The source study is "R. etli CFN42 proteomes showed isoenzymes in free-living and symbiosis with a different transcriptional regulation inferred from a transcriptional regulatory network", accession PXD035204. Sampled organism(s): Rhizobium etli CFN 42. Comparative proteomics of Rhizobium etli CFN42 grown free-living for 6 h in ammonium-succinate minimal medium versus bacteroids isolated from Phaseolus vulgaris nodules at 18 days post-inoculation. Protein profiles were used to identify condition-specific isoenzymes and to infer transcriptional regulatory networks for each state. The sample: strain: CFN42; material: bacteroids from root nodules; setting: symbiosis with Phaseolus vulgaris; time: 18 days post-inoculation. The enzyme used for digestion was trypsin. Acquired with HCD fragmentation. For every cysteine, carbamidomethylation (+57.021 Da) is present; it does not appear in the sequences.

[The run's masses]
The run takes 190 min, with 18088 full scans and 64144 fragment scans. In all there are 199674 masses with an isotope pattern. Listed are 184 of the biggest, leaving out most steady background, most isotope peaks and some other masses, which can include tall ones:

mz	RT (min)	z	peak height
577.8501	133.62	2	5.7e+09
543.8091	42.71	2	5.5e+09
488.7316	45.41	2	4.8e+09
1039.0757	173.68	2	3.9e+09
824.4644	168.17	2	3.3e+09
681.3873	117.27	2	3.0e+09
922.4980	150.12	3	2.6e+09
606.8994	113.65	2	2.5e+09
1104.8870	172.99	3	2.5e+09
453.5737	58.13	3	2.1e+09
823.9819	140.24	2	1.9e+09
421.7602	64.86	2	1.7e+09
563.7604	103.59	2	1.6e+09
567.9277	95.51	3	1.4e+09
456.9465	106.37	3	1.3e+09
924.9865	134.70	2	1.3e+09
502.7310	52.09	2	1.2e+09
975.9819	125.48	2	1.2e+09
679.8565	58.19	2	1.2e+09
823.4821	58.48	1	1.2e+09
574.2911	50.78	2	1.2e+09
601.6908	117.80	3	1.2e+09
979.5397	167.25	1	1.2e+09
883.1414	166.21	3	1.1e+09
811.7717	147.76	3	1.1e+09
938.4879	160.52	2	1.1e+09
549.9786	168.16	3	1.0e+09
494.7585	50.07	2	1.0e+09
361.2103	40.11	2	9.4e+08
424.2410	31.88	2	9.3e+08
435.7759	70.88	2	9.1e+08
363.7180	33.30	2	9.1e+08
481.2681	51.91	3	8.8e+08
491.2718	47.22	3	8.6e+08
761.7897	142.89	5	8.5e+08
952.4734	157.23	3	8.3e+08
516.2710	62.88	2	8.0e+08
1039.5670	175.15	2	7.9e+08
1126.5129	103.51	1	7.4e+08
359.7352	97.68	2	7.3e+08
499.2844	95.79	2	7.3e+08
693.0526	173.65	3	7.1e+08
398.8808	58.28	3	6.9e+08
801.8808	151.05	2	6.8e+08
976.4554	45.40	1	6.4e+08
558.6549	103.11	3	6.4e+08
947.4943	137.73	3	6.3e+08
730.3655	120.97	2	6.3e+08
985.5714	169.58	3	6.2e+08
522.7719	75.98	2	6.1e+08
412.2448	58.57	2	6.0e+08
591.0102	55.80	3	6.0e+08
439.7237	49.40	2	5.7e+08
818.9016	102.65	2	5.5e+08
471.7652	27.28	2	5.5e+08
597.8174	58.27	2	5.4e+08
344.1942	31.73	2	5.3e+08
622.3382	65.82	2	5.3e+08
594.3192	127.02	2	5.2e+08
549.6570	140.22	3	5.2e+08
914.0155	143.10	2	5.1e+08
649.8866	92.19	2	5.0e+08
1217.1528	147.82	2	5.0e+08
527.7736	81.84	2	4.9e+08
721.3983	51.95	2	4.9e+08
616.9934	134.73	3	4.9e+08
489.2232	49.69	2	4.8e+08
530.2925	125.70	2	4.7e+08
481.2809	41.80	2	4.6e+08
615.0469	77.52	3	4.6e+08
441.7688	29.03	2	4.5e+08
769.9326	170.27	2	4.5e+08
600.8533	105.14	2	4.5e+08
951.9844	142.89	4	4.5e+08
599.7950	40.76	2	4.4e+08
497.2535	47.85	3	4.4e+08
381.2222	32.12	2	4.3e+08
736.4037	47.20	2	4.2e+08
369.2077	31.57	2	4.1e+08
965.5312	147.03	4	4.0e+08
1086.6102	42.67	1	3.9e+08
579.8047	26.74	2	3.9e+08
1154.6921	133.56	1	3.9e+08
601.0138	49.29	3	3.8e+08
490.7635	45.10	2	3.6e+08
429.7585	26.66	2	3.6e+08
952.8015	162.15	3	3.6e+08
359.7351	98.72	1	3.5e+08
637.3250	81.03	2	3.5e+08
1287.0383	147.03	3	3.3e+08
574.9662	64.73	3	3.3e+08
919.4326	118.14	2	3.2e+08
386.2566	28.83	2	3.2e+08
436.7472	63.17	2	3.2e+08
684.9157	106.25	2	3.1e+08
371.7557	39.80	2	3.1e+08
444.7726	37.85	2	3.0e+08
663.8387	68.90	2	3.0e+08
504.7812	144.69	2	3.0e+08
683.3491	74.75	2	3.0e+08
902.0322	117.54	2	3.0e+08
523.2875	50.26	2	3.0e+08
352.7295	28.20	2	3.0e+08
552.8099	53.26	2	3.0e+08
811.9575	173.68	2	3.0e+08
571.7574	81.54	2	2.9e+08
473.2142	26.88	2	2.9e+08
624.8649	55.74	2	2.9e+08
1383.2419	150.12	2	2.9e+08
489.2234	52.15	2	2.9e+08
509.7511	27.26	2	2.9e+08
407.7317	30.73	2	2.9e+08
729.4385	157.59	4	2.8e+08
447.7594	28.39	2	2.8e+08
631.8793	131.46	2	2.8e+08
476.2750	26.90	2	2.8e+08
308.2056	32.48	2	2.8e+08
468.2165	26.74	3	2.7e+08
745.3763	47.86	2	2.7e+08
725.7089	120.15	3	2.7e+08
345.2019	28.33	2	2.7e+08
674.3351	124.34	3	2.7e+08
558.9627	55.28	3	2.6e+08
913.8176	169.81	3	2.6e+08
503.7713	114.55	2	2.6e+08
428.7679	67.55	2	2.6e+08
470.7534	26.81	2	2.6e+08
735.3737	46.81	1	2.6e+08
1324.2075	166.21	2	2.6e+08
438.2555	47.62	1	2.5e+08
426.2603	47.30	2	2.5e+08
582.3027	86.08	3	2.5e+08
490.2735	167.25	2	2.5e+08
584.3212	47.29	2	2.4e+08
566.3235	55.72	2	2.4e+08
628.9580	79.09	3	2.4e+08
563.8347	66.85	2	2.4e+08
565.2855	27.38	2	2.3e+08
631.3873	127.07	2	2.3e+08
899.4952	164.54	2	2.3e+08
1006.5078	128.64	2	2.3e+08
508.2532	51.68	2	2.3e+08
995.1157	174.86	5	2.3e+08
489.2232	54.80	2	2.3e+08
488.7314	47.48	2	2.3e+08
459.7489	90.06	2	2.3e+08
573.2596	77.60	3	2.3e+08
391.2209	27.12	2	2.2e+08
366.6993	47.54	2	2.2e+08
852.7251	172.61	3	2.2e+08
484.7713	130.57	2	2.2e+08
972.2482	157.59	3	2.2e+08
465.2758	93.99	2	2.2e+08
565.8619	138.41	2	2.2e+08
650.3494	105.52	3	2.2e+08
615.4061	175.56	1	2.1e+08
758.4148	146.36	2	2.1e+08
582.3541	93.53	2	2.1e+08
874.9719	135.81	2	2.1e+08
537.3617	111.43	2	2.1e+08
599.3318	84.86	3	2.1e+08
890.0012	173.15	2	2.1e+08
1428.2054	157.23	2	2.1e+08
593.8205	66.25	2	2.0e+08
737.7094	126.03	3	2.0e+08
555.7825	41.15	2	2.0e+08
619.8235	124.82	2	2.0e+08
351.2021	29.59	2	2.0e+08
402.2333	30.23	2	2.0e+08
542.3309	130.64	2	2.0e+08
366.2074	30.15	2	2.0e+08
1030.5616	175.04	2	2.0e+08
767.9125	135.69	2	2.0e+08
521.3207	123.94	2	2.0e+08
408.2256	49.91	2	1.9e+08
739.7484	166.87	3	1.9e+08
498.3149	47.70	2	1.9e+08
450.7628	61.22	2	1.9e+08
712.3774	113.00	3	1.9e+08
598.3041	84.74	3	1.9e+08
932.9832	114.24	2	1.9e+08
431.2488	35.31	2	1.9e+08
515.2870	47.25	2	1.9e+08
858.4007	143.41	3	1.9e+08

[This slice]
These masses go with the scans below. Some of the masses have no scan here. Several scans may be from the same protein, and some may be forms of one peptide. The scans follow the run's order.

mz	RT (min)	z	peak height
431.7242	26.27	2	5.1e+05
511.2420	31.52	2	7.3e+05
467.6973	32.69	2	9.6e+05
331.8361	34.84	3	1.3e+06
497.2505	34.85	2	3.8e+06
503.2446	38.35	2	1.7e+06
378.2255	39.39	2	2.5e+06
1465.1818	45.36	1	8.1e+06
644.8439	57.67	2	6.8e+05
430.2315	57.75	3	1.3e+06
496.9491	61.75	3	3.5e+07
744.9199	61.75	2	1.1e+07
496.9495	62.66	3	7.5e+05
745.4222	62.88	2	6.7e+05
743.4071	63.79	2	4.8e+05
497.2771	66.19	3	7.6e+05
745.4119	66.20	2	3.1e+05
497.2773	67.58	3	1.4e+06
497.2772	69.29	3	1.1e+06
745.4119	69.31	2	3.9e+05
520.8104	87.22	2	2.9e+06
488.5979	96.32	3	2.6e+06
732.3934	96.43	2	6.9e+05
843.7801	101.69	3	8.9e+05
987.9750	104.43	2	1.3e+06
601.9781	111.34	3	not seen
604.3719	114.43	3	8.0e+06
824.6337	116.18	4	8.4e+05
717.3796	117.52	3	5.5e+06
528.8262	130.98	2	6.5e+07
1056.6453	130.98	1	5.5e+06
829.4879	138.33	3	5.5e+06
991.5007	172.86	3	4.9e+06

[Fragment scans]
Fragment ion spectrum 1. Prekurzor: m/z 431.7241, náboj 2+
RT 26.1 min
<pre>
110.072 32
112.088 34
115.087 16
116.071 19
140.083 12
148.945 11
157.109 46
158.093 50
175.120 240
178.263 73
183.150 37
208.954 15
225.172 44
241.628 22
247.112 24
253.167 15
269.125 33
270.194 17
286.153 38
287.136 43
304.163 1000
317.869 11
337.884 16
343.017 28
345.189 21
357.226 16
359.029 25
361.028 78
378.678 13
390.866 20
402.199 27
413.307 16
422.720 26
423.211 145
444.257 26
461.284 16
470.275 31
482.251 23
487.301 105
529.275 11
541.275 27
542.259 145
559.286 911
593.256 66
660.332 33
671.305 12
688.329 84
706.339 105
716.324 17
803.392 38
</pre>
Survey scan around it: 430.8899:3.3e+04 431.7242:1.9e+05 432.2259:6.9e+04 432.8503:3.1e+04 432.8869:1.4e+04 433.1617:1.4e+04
Peak assignments: 112.088 is imm R-NH3, 157.109 is y1-H2O, 158.093 is y1-NH3, 175.120 is y1, 253.167 is b2-NH3, 270.194 is b2, 286.153 is y2-H2O, 287.136 is y2-NH3, 304.163 is y2, 357.226 is b3, 422.720 is precursor-H2O^2+, 423.211 is precursor-NH3^2+, 444.257 is b4, 541.275 is b5-H2O, 542.259 is b5-NH3, 559.286 is b5, 593.256 is y5, 660.332 is a6, 671.305 is b6-NH3, 688.329 is b6, 706.339 is y6
Call: RISSDER
How sure: 99%

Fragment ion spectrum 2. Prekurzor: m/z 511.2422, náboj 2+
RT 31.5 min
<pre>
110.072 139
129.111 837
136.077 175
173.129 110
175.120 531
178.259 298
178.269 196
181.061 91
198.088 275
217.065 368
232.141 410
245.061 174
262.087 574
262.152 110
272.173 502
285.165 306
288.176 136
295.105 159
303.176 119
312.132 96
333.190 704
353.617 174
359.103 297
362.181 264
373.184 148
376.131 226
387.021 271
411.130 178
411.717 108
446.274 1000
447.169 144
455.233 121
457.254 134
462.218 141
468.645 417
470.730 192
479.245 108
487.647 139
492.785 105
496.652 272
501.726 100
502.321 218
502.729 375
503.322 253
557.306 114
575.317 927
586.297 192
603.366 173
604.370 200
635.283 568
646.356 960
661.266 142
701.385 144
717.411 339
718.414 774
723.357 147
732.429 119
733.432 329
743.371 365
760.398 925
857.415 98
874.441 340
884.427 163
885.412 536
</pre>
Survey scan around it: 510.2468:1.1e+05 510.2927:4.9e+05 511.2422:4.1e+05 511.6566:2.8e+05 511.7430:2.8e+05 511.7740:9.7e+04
Peak assignments: 175.120 is y1, 198.088 is b2-CH4SO, 232.141 is y2, 245.061 is b2-NH3, 262.087 is b2, 312.132 is b3-CH4SO, 333.190 is y3, 359.103 is b3-NH3, 376.131 is b3, 446.274 is y4, 447.169 is b4, 479.245 is precursor-CH4SO^2+, 502.729 is precursor-NH3^2+, 557.306 is y5-H2O, 575.317 is y5, 646.356 is y6, 743.371 is y7-NH3, 760.398 is y7, 857.415 is y8-NH3, 874.441 is y8
Call: M(ox)NNAELTGR
How sure: 99%

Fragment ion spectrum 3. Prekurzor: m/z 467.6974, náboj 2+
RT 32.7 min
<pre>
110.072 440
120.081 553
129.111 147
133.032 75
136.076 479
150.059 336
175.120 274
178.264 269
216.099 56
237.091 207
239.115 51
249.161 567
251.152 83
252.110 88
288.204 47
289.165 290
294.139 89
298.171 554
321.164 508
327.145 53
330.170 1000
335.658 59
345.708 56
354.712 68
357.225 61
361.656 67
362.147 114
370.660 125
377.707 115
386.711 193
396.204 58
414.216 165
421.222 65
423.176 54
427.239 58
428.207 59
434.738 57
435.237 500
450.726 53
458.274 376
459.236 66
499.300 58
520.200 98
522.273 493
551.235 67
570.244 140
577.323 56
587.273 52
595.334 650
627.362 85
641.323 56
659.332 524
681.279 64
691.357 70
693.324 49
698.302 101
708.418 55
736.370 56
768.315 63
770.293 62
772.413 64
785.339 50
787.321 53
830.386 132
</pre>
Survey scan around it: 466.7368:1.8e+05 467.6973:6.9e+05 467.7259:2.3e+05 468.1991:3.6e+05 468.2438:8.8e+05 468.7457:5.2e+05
Peak assignments: 110.072 is imm H, 120.081 is imm F, 150.059 is y1, 237.091 is y2, 570.244 is b5, 681.279 is b6-NH3, 698.302 is b6, 768.315 is b7-NH3, 770.293 is y7-NH3, 785.339 is b7, 787.321 is y7
Call: FGNHNQSM
How sure: 65%

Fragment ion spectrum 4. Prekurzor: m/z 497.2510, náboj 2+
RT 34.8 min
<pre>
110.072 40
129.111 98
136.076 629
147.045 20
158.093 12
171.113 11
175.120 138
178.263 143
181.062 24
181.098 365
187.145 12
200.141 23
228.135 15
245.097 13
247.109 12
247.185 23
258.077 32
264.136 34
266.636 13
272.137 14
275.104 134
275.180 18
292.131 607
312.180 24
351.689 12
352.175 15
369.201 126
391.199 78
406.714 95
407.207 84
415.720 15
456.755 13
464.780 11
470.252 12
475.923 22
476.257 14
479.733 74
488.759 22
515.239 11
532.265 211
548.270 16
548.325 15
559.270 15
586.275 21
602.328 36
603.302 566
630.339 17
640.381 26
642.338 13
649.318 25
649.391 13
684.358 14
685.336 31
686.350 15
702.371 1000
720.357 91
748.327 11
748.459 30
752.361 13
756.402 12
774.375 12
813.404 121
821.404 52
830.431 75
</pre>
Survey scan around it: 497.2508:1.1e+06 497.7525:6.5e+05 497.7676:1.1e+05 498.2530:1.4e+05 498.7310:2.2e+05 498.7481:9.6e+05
Peak assignments: 110.072 is imm H, 136.076 is imm Y, 158.093 is y1-NH3, 171.113 is int VA, 175.120 is y1, 200.141 is int QV-CO, 228.135 is int QV, 264.136 is a2, 266.636 is y4^2+, 275.104 is b2-NH3, 292.131 is b2, 312.180 is y2, 351.689 is y6^2+, 352.175 is y3-NH3, 369.201 is y3, 391.199 is b3, 407.207 is y7-NH3^2+, 415.720 is y7^2+, 515.239 is y4-NH3, 532.265 is y4, 586.275 is y5-NH3, 603.302 is y5, 702.371 is y6, 813.404 is y7-NH3, 830.431 is y7
Call: YQVAYGHR
How sure: 99%

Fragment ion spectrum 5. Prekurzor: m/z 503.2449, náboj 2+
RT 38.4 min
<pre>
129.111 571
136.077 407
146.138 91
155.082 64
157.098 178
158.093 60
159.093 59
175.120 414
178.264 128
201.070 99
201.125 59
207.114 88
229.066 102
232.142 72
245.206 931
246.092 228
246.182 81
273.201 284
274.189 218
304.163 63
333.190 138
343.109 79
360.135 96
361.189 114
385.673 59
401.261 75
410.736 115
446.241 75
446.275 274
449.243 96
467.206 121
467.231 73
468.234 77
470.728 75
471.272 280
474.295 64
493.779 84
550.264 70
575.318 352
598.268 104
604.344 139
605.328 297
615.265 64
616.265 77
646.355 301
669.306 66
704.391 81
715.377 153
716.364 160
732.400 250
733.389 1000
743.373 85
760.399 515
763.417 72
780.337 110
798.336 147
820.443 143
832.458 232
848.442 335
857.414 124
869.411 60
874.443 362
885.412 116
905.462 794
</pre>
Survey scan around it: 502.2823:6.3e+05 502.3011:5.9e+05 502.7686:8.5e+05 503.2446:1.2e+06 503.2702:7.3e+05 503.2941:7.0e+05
Against scan 2, this peptide measures about 15.99 Da lighter. Recurring here: scan 2's y1, y2, y3, y4, y5, y6, y7 and y8. Moved by the same mass: that scan's b2 to 246.092, b3 to 360.135.
Peak assignments: 158.093 is y1-NH3, 175.120 is y1, 229.066 is b2-NH3, 232.142 is y2, 246.092 is b2, 333.190 is y3, 343.109 is b3-NH3, 360.135 is b3, 446.275 is y4, 575.318 is y5, 646.355 is y6, 743.373 is y7-NH3, 760.399 is y7, 857.414 is y8-NH3, 874.443 is y8
Call: MNNAELTGR
How sure: 99%

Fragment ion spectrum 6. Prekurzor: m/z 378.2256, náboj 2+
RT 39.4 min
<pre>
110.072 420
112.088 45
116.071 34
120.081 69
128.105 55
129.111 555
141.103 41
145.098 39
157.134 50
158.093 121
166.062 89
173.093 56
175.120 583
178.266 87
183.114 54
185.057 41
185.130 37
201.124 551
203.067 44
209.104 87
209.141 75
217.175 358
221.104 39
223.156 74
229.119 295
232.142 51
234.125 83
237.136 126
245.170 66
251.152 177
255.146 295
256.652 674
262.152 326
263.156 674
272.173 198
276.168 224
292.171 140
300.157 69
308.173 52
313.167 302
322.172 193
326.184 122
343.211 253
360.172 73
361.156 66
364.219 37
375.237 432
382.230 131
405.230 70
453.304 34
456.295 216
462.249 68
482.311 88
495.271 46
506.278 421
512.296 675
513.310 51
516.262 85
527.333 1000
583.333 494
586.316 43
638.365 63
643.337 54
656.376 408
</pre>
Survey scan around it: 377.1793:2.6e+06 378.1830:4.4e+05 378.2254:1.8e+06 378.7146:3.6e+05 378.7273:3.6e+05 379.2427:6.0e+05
Peak assignments: 112.088 is imm R-NH3, 158.093 is y1-NH3, 175.120 is y1, 201.124 is a2, 229.119 is b2, 255.146 is y2-NH3, 272.173 is y2, 300.157 is b3, 326.184 is y3-NH3, 343.211 is y3, 456.295 is y4, 527.333 is y5, 638.365 is y6-H2O, 656.376 is y6
Call: VEAIAPR
How sure: 99%

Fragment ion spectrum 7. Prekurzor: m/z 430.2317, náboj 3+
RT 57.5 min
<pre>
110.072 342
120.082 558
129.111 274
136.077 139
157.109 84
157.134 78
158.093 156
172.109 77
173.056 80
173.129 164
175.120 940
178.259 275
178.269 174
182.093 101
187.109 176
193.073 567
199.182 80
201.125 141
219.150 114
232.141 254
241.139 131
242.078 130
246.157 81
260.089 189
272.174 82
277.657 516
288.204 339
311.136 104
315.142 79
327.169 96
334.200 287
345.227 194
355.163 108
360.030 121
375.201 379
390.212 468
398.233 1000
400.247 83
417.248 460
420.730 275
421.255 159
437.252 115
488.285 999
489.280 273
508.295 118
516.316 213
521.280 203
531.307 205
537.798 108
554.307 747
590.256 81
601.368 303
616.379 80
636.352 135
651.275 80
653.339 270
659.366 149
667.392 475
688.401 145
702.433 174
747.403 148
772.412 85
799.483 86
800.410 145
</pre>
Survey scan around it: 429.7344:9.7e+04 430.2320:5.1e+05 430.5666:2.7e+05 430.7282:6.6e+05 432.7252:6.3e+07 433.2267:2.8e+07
Peak assignments: 120.082 is imm F, 157.109 is y1-H2O, 158.093 is y1-NH3, 175.120 is y1, 187.109 is a2, 390.212 is y3, 489.280 is y4, 537.798 is y9^2+, 636.352 is y5, 653.339 is b6, 772.412 is a7, 800.410 is b7
Call: DVRPGQFVSQR
How sure: 99%
Probable co-eluting peptide: DGSILAER, 2+, precursor 430.73. Ions: 173.056 is b2, 260.089 is b3, 375.201 is y3, 488.285 is y4, 601.368 is y5, 688.401 is y6

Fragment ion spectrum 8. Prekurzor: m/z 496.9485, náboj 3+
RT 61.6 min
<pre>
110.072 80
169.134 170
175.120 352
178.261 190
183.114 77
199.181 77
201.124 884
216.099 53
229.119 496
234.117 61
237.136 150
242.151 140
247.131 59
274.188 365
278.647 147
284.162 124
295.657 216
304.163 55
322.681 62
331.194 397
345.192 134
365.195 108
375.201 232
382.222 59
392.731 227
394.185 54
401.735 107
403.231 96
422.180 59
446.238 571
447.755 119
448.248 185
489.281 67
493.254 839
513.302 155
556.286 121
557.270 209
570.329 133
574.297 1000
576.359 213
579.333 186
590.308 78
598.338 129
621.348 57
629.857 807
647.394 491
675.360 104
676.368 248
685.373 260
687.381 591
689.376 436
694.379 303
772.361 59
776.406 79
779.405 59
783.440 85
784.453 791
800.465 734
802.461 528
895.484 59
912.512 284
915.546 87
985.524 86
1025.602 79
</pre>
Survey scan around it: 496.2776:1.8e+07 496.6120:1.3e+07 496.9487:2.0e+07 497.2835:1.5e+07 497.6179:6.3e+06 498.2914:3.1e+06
Peak assignments: 110.072 is imm H, 175.120 is y1, 237.136 is b2, 242.151 is int IQ, 247.131 is b4^2+, 278.647 is y5-H2O^2+, 295.657 is b5^2+, 304.163 is y2, 345.192 is b6^2+, 365.195 is b3, 375.201 is y3, 392.731 is b7-H2O^2+, 394.185 is int HQQ, 401.735 is b7^2+, 446.238 is y4, 493.254 is b4, 513.302 is b9-H2O^2+, 556.286 is y5-H2O, 557.270 is y5-NH3, 574.297 is y5, 590.308 is b5, 687.381 is y6, 689.376 is b6, 783.440 is y7-NH3, 784.453 is b7-H2O, 800.465 is y7, 802.461 is b7, 915.546 is b8, 1025.602 is b9-H2O
Call: VHQQPVLIQAAER
How sure: 99%

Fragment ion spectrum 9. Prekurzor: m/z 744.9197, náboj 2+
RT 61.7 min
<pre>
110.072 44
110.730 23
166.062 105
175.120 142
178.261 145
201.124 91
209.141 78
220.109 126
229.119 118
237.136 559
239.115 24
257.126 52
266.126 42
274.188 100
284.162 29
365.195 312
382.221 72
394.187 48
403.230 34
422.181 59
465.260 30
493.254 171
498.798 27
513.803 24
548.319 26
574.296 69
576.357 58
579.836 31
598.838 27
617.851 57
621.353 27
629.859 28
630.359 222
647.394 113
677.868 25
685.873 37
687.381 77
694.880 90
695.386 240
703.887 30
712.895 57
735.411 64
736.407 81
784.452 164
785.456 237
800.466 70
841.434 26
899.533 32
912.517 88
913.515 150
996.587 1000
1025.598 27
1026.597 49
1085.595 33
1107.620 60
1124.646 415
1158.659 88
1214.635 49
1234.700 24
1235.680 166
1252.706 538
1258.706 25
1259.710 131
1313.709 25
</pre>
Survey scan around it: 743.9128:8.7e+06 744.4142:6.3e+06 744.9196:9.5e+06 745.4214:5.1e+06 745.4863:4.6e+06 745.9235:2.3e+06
Same neutral mass as scan 8, in a different charge state and at about the same time. Recurring here: scan 8's b2, b3, b4, y1, y5, y6 and y7.
Peak assignments: 110.072 is imm H, 175.120 is y1, 209.141 is a2, 237.136 is b2, 257.126 is int QQ, 266.126 is int HQ, 365.195 is b3, 394.187 is int HQQ, 465.260 is a4, 493.254 is b4, 498.798 is y9^2+, 574.296 is y5, 617.851 is y11-H2O^2+, 687.381 is y6, 695.386 is y12^2+, 736.407 is precursor-NH3^2+, 784.452 is b7-H2O, 800.466 is y7, 899.533 is y8, 996.587 is y9, 1025.598 is b9-H2O, 1107.620 is y10-NH3, 1124.646 is y10, 1234.700 is y11-H2O, 1235.680 is y11-NH3, 1252.706 is y11
Call: VHQQPVLIQAAER
How sure: 99%

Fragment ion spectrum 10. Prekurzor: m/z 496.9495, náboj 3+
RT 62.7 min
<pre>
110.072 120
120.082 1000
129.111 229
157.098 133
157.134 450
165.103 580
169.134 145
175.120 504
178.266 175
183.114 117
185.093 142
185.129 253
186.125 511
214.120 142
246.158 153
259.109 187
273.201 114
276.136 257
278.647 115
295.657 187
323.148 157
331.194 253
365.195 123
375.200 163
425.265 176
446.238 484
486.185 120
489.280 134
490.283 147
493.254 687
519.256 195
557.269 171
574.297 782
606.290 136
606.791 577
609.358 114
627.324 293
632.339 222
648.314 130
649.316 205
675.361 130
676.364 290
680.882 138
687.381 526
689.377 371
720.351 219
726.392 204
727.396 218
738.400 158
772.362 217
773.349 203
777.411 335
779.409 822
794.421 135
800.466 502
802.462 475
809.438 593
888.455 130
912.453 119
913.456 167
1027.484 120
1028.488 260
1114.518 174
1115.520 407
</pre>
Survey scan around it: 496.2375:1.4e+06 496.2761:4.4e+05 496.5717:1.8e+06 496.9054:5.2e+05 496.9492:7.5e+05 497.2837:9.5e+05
Same neutral mass as scan 9, in a different charge state. The peaks in common include scan 9's b3, b4, y1, y5, y6 and y7.
Peak assignments: 110.072 is imm H, 175.120 is y1, 278.647 is y5-H2O^2+, 295.657 is b5^2+, 365.195 is b3, 375.200 is y3, 446.238 is y4, 490.283 is y9-NH3^2+, 493.254 is b4, 557.269 is y5-NH3, 574.297 is y5, 687.381 is y6, 689.377 is b6, 800.466 is y7, 802.462 is b7
Call: VHQQPVLIQAAER
How sure: 99%
Probable co-eluting peptide: FQPSDGEVSDLHR, 3+, precursor 496.24. Ions: 276.136 is b2, 425.265 is y3, 627.324 is y5, 726.392 is y6, 912.453 is y8, 1027.484 is y9, 1114.518 is y10

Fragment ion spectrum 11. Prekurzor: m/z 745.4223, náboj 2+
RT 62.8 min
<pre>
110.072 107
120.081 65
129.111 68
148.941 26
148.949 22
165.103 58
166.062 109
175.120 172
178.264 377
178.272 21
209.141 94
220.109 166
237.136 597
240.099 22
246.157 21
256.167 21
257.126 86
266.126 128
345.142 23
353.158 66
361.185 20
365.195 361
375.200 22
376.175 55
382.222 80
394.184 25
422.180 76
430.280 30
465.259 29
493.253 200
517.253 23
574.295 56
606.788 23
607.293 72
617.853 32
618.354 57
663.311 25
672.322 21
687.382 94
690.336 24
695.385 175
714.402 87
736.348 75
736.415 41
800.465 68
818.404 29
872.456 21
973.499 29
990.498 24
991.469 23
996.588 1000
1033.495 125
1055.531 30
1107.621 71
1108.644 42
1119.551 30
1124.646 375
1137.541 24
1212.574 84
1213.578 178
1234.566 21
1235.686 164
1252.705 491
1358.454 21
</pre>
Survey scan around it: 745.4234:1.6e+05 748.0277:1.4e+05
Peak assignments: 110.072 is imm H, 175.120 is y1, 209.141 is a2, 237.136 is b2, 257.126 is int QQ, 266.126 is int HQ, 365.195 is b3, 375.200 is y3, 394.184 is int HQQ, 465.259 is a4, 493.253 is b4, 574.295 is y5, 617.853 is y11-H2O^2+, 618.354 is y11-H2O^2+ M+1, 687.382 is y6, 695.385 is y12^2+, 800.465 is y7, 996.588 is y9, 1107.621 is y10-NH3, 1124.646 is y10, 1235.686 is y11-NH3, 1252.705 is y11
Call: VHQQPVLIQAAER selected as M+1
How sure: 99%

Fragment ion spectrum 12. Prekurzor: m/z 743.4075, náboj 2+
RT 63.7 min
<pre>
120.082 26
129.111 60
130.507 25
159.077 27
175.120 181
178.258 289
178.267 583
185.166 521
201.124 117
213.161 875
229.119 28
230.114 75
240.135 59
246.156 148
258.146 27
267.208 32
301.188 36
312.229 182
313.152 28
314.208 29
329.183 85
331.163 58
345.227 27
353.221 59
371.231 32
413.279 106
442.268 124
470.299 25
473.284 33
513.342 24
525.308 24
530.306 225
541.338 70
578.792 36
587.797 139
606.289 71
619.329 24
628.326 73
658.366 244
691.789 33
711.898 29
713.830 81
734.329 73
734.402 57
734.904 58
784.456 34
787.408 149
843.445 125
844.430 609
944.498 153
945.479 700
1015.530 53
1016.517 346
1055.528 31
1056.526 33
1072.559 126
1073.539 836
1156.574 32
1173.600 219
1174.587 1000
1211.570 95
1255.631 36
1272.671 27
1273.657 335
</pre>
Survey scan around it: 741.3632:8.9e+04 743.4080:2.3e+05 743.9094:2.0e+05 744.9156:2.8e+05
Peak assignments: none
Call: no reliable match

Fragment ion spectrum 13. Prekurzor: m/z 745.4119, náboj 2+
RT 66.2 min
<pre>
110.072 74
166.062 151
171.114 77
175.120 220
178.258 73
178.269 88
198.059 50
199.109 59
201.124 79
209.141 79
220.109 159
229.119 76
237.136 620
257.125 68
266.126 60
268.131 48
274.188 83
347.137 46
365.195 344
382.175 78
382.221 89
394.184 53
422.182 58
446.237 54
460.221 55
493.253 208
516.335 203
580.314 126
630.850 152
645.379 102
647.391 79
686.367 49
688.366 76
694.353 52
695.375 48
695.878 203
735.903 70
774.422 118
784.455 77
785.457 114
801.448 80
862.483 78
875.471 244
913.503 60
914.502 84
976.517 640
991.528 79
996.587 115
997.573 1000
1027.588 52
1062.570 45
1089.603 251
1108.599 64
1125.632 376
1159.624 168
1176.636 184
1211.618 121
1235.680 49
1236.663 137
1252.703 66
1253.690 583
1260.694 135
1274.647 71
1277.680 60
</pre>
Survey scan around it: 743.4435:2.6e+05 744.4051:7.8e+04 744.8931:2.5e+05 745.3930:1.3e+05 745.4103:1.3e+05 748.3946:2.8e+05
Compared with scan 10, the neutral mass is about 0.98 Da heavier. The peaks in common include that scan's b3, b4, y1 and y4. Shifted by that mass: that scan's y6 to 688.366, y7 to 801.448.
Peak assignments: 110.072 is imm H, 175.120 is y1, 209.141 is a2, 237.136 is b2, 257.125 is int QQ, 266.126 is int HQ, 365.195 is b3, 394.184 is int HQQ, 446.237 is y4, 493.253 is b4, 688.366 is y6, 695.878 is y12^2+, 784.455 is b7-H2O, 801.448 is y7, 997.573 is y9, 1108.599 is y10-NH3, 1125.632 is y10, 1235.680 is y11-H2O, 1236.663 is y11-NH3, 1253.690 is y11
Call: VHQQPVLIQ(deam)AAER
How sure: 98%

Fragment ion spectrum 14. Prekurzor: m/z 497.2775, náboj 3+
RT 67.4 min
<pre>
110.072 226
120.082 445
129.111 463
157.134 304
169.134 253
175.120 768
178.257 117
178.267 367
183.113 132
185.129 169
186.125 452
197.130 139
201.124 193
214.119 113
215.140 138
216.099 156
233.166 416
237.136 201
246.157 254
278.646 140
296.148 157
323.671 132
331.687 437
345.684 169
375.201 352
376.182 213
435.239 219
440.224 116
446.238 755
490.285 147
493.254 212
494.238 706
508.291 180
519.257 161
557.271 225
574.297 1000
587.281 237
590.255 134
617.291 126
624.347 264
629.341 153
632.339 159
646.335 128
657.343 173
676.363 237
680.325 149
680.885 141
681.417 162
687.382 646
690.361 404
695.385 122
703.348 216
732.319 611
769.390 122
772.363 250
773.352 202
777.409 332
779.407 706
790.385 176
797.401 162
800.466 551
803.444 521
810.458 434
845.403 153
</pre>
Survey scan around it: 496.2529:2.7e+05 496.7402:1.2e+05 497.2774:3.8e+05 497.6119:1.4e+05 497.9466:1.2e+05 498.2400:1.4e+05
Same neutral mass as scan 13, at another charge. A modification may sit on another residue here, which would move the fragments between the two sites. Recurring here: that scan's b2, y1 and y4.
Peak assignments: 110.072 is imm H, 175.120 is y1, 237.136 is b2, 278.646 is y5-H2O^2+, 296.148 is b5^2+, 345.684 is b6^2+, 375.201 is y3, 446.238 is y4, 490.285 is y9-NH3^2+, 494.238 is b4, 557.271 is y5-NH3, 574.297 is y5, 687.382 is y6, 690.361 is b6, 800.466 is y7, 803.444 is b7
Call: VHQ(deam)QPVLIQAAER
How sure: 50%
Other candidates: VHQQ(deam)PVLIQAAER - 45%
The doubt is over which residue is modified.

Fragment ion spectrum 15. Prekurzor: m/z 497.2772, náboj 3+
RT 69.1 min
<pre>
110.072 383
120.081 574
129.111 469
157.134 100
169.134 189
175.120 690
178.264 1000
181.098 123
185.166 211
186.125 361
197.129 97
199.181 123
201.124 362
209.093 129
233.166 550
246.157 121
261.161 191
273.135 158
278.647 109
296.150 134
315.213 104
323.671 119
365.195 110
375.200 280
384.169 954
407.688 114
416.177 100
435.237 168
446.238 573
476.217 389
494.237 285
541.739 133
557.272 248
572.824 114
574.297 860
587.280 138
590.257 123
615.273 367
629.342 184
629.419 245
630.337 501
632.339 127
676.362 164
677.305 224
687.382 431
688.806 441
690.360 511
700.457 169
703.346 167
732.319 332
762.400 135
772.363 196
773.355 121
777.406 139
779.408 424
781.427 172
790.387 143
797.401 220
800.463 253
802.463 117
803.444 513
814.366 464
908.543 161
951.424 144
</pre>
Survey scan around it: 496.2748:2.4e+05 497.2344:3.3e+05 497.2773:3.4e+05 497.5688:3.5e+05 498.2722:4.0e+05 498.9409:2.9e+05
The same neutral mass as scan 13, at another charge, but 3 min later. A modification may sit on another residue here, which would move the fragments between the two sites. Shared peaks include that scan's b3, y1 and y4.
Peak assignments: 110.072 is imm H, 175.120 is y1, 278.647 is y5-H2O^2+, 296.150 is b5^2+, 365.195 is b3, 375.200 is y3, 446.238 is y4, 494.237 is b4, 557.272 is y5-NH3, 574.297 is y5, 687.382 is y6, 690.360 is b6, 800.463 is y7, 803.444 is b7
Call: VHQQ(deam)PVLIQAAER
How sure: 90%
Other candidates: VHQ(deam)QPVLIQAAER - 10%
The doubt is over which residue is modified.

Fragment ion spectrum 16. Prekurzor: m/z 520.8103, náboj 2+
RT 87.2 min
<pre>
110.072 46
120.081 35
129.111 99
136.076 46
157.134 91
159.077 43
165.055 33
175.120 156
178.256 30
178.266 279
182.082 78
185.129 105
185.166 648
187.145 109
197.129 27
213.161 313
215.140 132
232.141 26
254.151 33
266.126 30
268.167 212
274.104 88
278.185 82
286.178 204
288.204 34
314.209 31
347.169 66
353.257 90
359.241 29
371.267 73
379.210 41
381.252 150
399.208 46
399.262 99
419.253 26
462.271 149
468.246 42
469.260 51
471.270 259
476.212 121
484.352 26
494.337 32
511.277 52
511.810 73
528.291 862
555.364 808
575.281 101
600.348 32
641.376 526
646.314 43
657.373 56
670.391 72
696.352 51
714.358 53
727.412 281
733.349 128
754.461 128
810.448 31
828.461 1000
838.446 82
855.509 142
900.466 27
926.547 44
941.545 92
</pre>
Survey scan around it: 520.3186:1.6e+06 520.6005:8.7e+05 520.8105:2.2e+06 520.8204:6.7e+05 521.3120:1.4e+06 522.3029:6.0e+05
Peak assignments: 159.077 is int TG, 175.120 is y1, 185.166 is a2, 187.145 is int LT-CO, 197.129 is int PV, 213.161 is b2, 215.140 is int LT, 268.167 is int PVA, 274.104 is int TGD, 278.185 is y5^2+, 288.204 is y2, 314.209 is b3, 359.241 is y3, 381.252 is int PVAL, 462.271 is y9-H2O^2+, 468.246 is b5-H2O, 511.810 is precursor-H2O^2+, 555.364 is y5, 670.391 is y6, 727.412 is y7, 810.448 is y8-H2O, 828.461 is y8, 941.545 is y9
Call: VLTGDPVALR
How sure: 99%
Probable co-eluting peptide: LATLIGPAAGR, 2+, precursor 520.32. Ions: 185.129 is b2, 232.141 is y2, 286.178 is b3, 399.262 is b4, 471.270 is y5, 528.291 is y6, 641.376 is y7, 754.461 is y8, 855.509 is y9, 926.547 is y10

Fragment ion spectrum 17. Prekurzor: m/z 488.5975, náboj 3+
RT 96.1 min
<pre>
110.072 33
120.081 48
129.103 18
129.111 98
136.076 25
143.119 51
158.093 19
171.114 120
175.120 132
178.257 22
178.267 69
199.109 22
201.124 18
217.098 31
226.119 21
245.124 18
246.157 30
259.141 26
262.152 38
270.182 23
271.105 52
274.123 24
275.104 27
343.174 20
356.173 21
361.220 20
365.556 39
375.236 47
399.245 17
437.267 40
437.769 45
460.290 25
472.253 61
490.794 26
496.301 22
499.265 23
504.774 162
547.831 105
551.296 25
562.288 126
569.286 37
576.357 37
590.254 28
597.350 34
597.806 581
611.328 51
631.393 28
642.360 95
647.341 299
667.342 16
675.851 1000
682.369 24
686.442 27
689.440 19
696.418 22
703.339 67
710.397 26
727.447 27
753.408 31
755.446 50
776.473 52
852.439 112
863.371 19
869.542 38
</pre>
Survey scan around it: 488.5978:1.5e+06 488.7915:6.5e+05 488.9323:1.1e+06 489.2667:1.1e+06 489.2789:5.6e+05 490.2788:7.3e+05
Peak assignments: 120.081 is imm F, 143.119 is a2, 158.093 is y1-NH3, 171.114 is b2, 175.120 is y1, 246.157 is y2, 270.182 is b3, 343.174 is int ADR, 504.774 is y9^2+, 551.296 is y5, 562.288 is y10^2+, 597.806 is y11^2+, 647.341 is y12^2+, 667.342 is y13-NH3^2+, 675.851 is y13^2+, 852.439 is y8
Call: LGVADRPGFGFTAR
How sure: 99%

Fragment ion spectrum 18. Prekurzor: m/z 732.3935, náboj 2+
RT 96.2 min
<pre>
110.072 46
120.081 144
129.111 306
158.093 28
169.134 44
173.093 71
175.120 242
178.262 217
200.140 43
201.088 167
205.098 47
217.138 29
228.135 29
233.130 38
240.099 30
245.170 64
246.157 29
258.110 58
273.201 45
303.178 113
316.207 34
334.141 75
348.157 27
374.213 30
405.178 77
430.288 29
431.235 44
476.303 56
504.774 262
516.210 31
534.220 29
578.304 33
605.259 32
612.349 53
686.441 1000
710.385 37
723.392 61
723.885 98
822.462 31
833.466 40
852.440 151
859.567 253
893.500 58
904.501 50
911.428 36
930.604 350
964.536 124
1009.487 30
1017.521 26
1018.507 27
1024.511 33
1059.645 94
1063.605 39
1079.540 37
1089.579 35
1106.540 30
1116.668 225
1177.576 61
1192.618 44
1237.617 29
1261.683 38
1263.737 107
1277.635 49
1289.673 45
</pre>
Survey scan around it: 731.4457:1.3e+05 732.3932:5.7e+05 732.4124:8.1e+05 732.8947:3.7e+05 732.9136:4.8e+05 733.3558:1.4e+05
The same neutral mass as scan 17, in a different charge state and at about the same time. Shared peaks include that scan's y1, y2, y8 and y9^2+.
Peak assignments: 120.081 is imm F, 158.093 is y1-NH3, 175.120 is y1, 228.135 is int GVA, 246.157 is y2, 504.774 is y9^2+, 612.349 is b6, 723.392 is precursor-H2O^2+, 723.885 is precursor-NH3^2+, 852.440 is y8, 1106.540 is y10-NH3, 1177.576 is y11-NH3, 1289.673 is b13
Call: LGVADRPGFGFTAR
How sure: 90%

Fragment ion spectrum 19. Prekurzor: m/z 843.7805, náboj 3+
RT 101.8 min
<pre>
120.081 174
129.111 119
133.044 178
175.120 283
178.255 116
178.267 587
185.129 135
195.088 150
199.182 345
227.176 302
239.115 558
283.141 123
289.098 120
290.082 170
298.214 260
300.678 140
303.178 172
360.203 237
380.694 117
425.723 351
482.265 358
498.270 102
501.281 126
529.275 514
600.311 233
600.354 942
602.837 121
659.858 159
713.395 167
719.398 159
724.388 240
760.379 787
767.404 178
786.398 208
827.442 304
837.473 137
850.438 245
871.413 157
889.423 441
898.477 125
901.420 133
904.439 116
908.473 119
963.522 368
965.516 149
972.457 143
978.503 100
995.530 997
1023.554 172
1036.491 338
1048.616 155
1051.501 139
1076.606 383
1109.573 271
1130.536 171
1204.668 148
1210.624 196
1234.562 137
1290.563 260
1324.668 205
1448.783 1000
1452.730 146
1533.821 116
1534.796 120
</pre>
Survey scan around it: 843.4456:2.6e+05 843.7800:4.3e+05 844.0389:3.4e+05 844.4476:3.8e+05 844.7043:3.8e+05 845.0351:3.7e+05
Peak assignments: 175.120 is y1, 185.129 is int IA, 199.182 is int LI-CO, 227.176 is int LI, 283.141 is int NPA, 303.178 is y2, 360.203 is b7^2+, 425.723 is b8^2+, 482.265 is b9^2+, 498.270 is y9^2+, 529.275 is y4, 600.311 is y5, 602.837 is b11^2+, 659.858 is b12^2+, 713.395 is y6, 719.398 is b7, 767.404 is b14^2+, 827.442 is y7, 850.438 is b8, 898.477 is y8, 908.473 is b17^2+, 963.522 is b9, 978.503 is y9-NH3, 995.530 is y9, 1048.616 is a10, 1076.606 is b10, 1109.573 is y10, 1204.668 is b11, 1210.624 is y11, 1324.668 is y12, 1452.730 is y13
Call: HRGPVTAMLIQNTNPANIAPEQR selected as M+1
How sure: 99%

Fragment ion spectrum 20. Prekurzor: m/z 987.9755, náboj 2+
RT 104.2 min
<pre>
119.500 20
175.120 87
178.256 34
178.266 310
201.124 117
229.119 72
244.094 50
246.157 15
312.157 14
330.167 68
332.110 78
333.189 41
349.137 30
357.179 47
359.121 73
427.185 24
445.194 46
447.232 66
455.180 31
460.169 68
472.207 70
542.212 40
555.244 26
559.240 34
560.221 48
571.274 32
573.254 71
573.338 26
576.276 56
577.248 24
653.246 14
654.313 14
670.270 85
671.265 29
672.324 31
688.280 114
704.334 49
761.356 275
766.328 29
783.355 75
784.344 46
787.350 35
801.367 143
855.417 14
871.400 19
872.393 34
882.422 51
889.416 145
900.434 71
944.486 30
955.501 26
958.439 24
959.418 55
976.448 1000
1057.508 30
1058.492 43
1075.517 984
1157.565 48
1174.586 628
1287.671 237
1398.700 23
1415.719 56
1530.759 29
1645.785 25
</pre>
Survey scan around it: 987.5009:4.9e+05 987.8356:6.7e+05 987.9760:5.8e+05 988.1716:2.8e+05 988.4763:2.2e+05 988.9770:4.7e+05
Peak assignments: 175.120 is y1, 201.124 is a2, 229.119 is b2, 244.094 is int DQ, 246.157 is y2, 312.157 is b3-H2O, 330.167 is b3, 332.110 is int TDD, 333.189 is y3, 357.179 is int DQL, 359.121 is int DDQ, 427.185 is b4-H2O, 445.194 is b4, 447.232 is y4, 460.169 is int TDDQ, 472.207 is int DDQL, 542.212 is b5-H2O, 560.221 is b5, 576.276 is y5, 670.270 is b6-H2O, 688.280 is b6, 704.334 is y6, 761.356 is y7, 783.355 is b7-H2O, 784.344 is b7-NH3, 801.367 is b7, 871.400 is y8-H2O, 872.393 is y8-NH3, 882.422 is b8-H2O, 889.416 is y8, 900.434 is b8, 958.439 is y9-H2O, 959.418 is y9-NH3, 976.448 is y9, 1057.508 is y10-H2O, 1058.492 is y10-NH3, 1075.517 is y10, 1157.565 is y11-NH3, 1174.586 is y11, 1287.671 is y12, 1398.700 is y13-NH3, 1415.719 is y13, 1530.759 is y14, 1645.785 is y15
Call: DLTDDQLVVSQGQENSAR
How sure: 99%

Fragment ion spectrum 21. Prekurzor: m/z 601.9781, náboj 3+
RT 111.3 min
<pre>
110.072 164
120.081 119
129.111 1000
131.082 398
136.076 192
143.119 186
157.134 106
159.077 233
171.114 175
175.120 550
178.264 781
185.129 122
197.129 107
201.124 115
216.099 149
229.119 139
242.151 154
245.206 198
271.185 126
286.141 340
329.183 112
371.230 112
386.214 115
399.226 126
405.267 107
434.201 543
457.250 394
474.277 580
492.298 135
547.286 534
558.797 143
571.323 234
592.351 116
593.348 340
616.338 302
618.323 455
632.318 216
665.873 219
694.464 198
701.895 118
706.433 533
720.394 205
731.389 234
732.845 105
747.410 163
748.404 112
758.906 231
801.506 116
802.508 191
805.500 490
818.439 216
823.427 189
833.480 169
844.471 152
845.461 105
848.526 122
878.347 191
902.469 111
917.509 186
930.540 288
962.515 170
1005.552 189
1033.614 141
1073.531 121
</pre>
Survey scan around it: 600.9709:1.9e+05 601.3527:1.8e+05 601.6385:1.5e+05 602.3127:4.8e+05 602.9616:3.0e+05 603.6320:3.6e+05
Peak assignments: 110.072 is imm H, 131.082 is a2, 159.077 is b2, 175.120 is y1, 616.338 is y11^2+, 665.873 is y12^2+, 747.410 is y6, 758.906 is y14^2+, 818.439 is y7, 823.427 is y15^2+, 917.509 is y8
Call: SAEDAVNSLVAHINHAR
How sure: 99%

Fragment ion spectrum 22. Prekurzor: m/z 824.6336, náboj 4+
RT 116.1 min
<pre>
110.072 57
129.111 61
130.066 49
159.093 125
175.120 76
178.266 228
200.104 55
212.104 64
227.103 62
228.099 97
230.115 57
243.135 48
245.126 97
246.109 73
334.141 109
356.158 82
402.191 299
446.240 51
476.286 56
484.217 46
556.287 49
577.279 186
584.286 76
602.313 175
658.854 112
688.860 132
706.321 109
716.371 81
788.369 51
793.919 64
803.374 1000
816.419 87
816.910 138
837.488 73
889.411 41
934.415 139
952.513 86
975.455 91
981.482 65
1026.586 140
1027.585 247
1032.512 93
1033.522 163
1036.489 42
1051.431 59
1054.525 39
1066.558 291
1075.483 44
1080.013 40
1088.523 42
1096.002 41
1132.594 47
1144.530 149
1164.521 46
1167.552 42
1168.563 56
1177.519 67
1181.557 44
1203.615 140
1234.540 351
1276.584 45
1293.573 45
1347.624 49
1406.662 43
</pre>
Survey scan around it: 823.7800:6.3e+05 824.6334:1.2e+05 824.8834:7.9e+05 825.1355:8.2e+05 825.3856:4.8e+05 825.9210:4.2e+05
Peak assignments: none
Call: none found
Seems to contain ions of: FADLHNDYVVSLTR, 2+, precursor 825.42. Ions: 175.120 is y1, 334.141 is b3, 476.286 is y4, 584.286 is b5, 837.488 is y7, 952.513 is y8, 1066.558 is y9, 1075.483 is b9, 1203.615 is y10

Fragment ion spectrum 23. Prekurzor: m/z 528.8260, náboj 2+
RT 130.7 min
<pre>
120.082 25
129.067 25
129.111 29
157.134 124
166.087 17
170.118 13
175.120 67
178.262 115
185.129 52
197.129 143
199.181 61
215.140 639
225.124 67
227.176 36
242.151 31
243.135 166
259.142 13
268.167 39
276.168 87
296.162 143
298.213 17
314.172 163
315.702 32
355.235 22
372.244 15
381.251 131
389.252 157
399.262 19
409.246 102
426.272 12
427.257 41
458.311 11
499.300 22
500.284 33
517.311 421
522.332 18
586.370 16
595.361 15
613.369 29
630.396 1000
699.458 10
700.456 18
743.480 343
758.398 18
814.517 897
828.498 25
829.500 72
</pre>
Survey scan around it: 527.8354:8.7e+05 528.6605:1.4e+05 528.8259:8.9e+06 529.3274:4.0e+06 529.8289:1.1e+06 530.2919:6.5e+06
Peak assignments: 157.134 is int IA-CO, 175.120 is y1, 185.129 is int IA, 199.181 is int IL-CO, 215.140 is a2, 225.124 is b2-H2O, 227.176 is int IL, 242.151 is int LQ, 243.135 is b2, 259.142 is y2-NH3, 276.168 is y2, 296.162 is b3-H2O, 298.213 is int IAI, 314.172 is b3, 315.702 is y5^2+, 355.235 is int ILQ, 372.244 is y6^2+, 389.252 is y3, 399.262 is a4, 409.246 is b4-H2O, 426.272 is int AILQ, 427.257 is b4, 499.300 is y4-H2O, 500.284 is y4-NH3, 517.311 is y4, 522.332 is b5-H2O, 613.369 is y5-NH3, 630.396 is y5, 743.480 is y6, 814.517 is y7
Call: EIAILQLTR
How sure: 99%

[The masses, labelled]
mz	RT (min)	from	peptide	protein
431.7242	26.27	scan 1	RISSDER	repBf2
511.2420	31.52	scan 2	M(ox)NNAELTGR	Probable anaerobic dehydrogenase protein (Q2KA49)
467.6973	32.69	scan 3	FGNHNQSM (uncertain)	ugpBch1, if the peptide is right
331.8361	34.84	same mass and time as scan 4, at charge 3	YQVAYGHR	repBf2
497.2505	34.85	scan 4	YQVAYGHR	repBf2
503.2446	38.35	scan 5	MNNAELTGR	Probable anaerobic dehydrogenase protein (Q2KA49)
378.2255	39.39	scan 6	VEAIAPR	repBf2
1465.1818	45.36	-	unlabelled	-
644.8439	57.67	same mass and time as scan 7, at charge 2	DVRPGQFVSQR	Probable transcriptional regulator protein, GntR family (Q2JZJ8)
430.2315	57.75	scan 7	DVRPGQFVSQR	Probable transcriptional regulator protein, GntR family (Q2JZJ8)
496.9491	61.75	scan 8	VHQQPVLIQAAER	ugpBch1
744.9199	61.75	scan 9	VHQQPVLIQAAER	ugpBch1
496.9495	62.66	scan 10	VHQQPVLIQAAER	ugpBch1
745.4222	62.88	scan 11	VHQQPVLIQAAER selected as M+1	ugpBch1
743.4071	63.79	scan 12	unlabelled	-
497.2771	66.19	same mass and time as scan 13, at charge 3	VHQQPVLIQ(deam)AAER	ugpBch1
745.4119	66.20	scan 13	VHQQPVLIQ(deam)AAER	ugpBch1
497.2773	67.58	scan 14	VHQ(deam)QPVLIQAAER (site uncertain)	ugpBch1
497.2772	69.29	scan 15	VHQQ(deam)PVLIQAAER (site uncertain)	ugpBch1
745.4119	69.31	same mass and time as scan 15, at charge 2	VHQQ(deam)PVLIQAAER (site uncertain)	ugpBch1
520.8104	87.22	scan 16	VLTGDPVALR	Probable anaerobic dehydrogenase protein (Q2KA49)
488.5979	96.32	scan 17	LGVADRPGFGFTAR	Probable anaerobic dehydrogenase protein (Q2KA49)
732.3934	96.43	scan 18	LGVADRPGFGFTAR	Probable anaerobic dehydrogenase protein (Q2KA49)
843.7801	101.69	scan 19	HRGPVTAMLIQNTNPANIAPEQR selected as M+1	Probable anaerobic dehydrogenase protein (Q2KA49)
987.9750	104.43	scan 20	DLTDDQLVVSQGQENSAR	repBf2
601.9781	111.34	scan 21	SAEDAVNSLVAHINHAR	Probable transcriptional regulator protein, GntR family (Q2JZJ8)
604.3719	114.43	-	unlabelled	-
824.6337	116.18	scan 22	unlabelled	-
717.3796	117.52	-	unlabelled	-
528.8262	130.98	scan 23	EIAILQLTR	ugpBch1
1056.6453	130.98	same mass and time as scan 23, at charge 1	EIAILQLTR	ugpBch1
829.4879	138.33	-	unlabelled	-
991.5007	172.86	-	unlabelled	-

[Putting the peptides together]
- Scans 1, 4, 6 and 20: 4 peptides of Plasmid partitioning protein RepBf2 (repBf2, Q2JZ82). These scans cover residues 17-23, 123-130, 148-165 and 256-262 of its 333 residues.
- Scans 2, 5, 16, 17, 18 and 19: 4 peptides of Probable anaerobic dehydrogenase protein (RHE_CH01484, Q2KA49). These scans cover residues 352-360, 378-410 and 488-501 of its 712 residues.
- Scans 7 and 21: 2 peptides of Probable transcriptional regulator protein, GntR family (RHE_PF00095, Q2JZJ8). These scans cover residues 26-36 and 197-213 of its 219 residues.
- Scans 8, 9, 10, 11, 13, 14, 15 and 23: 2 peptides of sn-glycerol-3-phosphate-binding periplasmic protein UgpB (ugpBch1, Q2K6L4). These scans cover residues 7-19 and 296-304 of its 365 residues. Scan 3 may belong here too.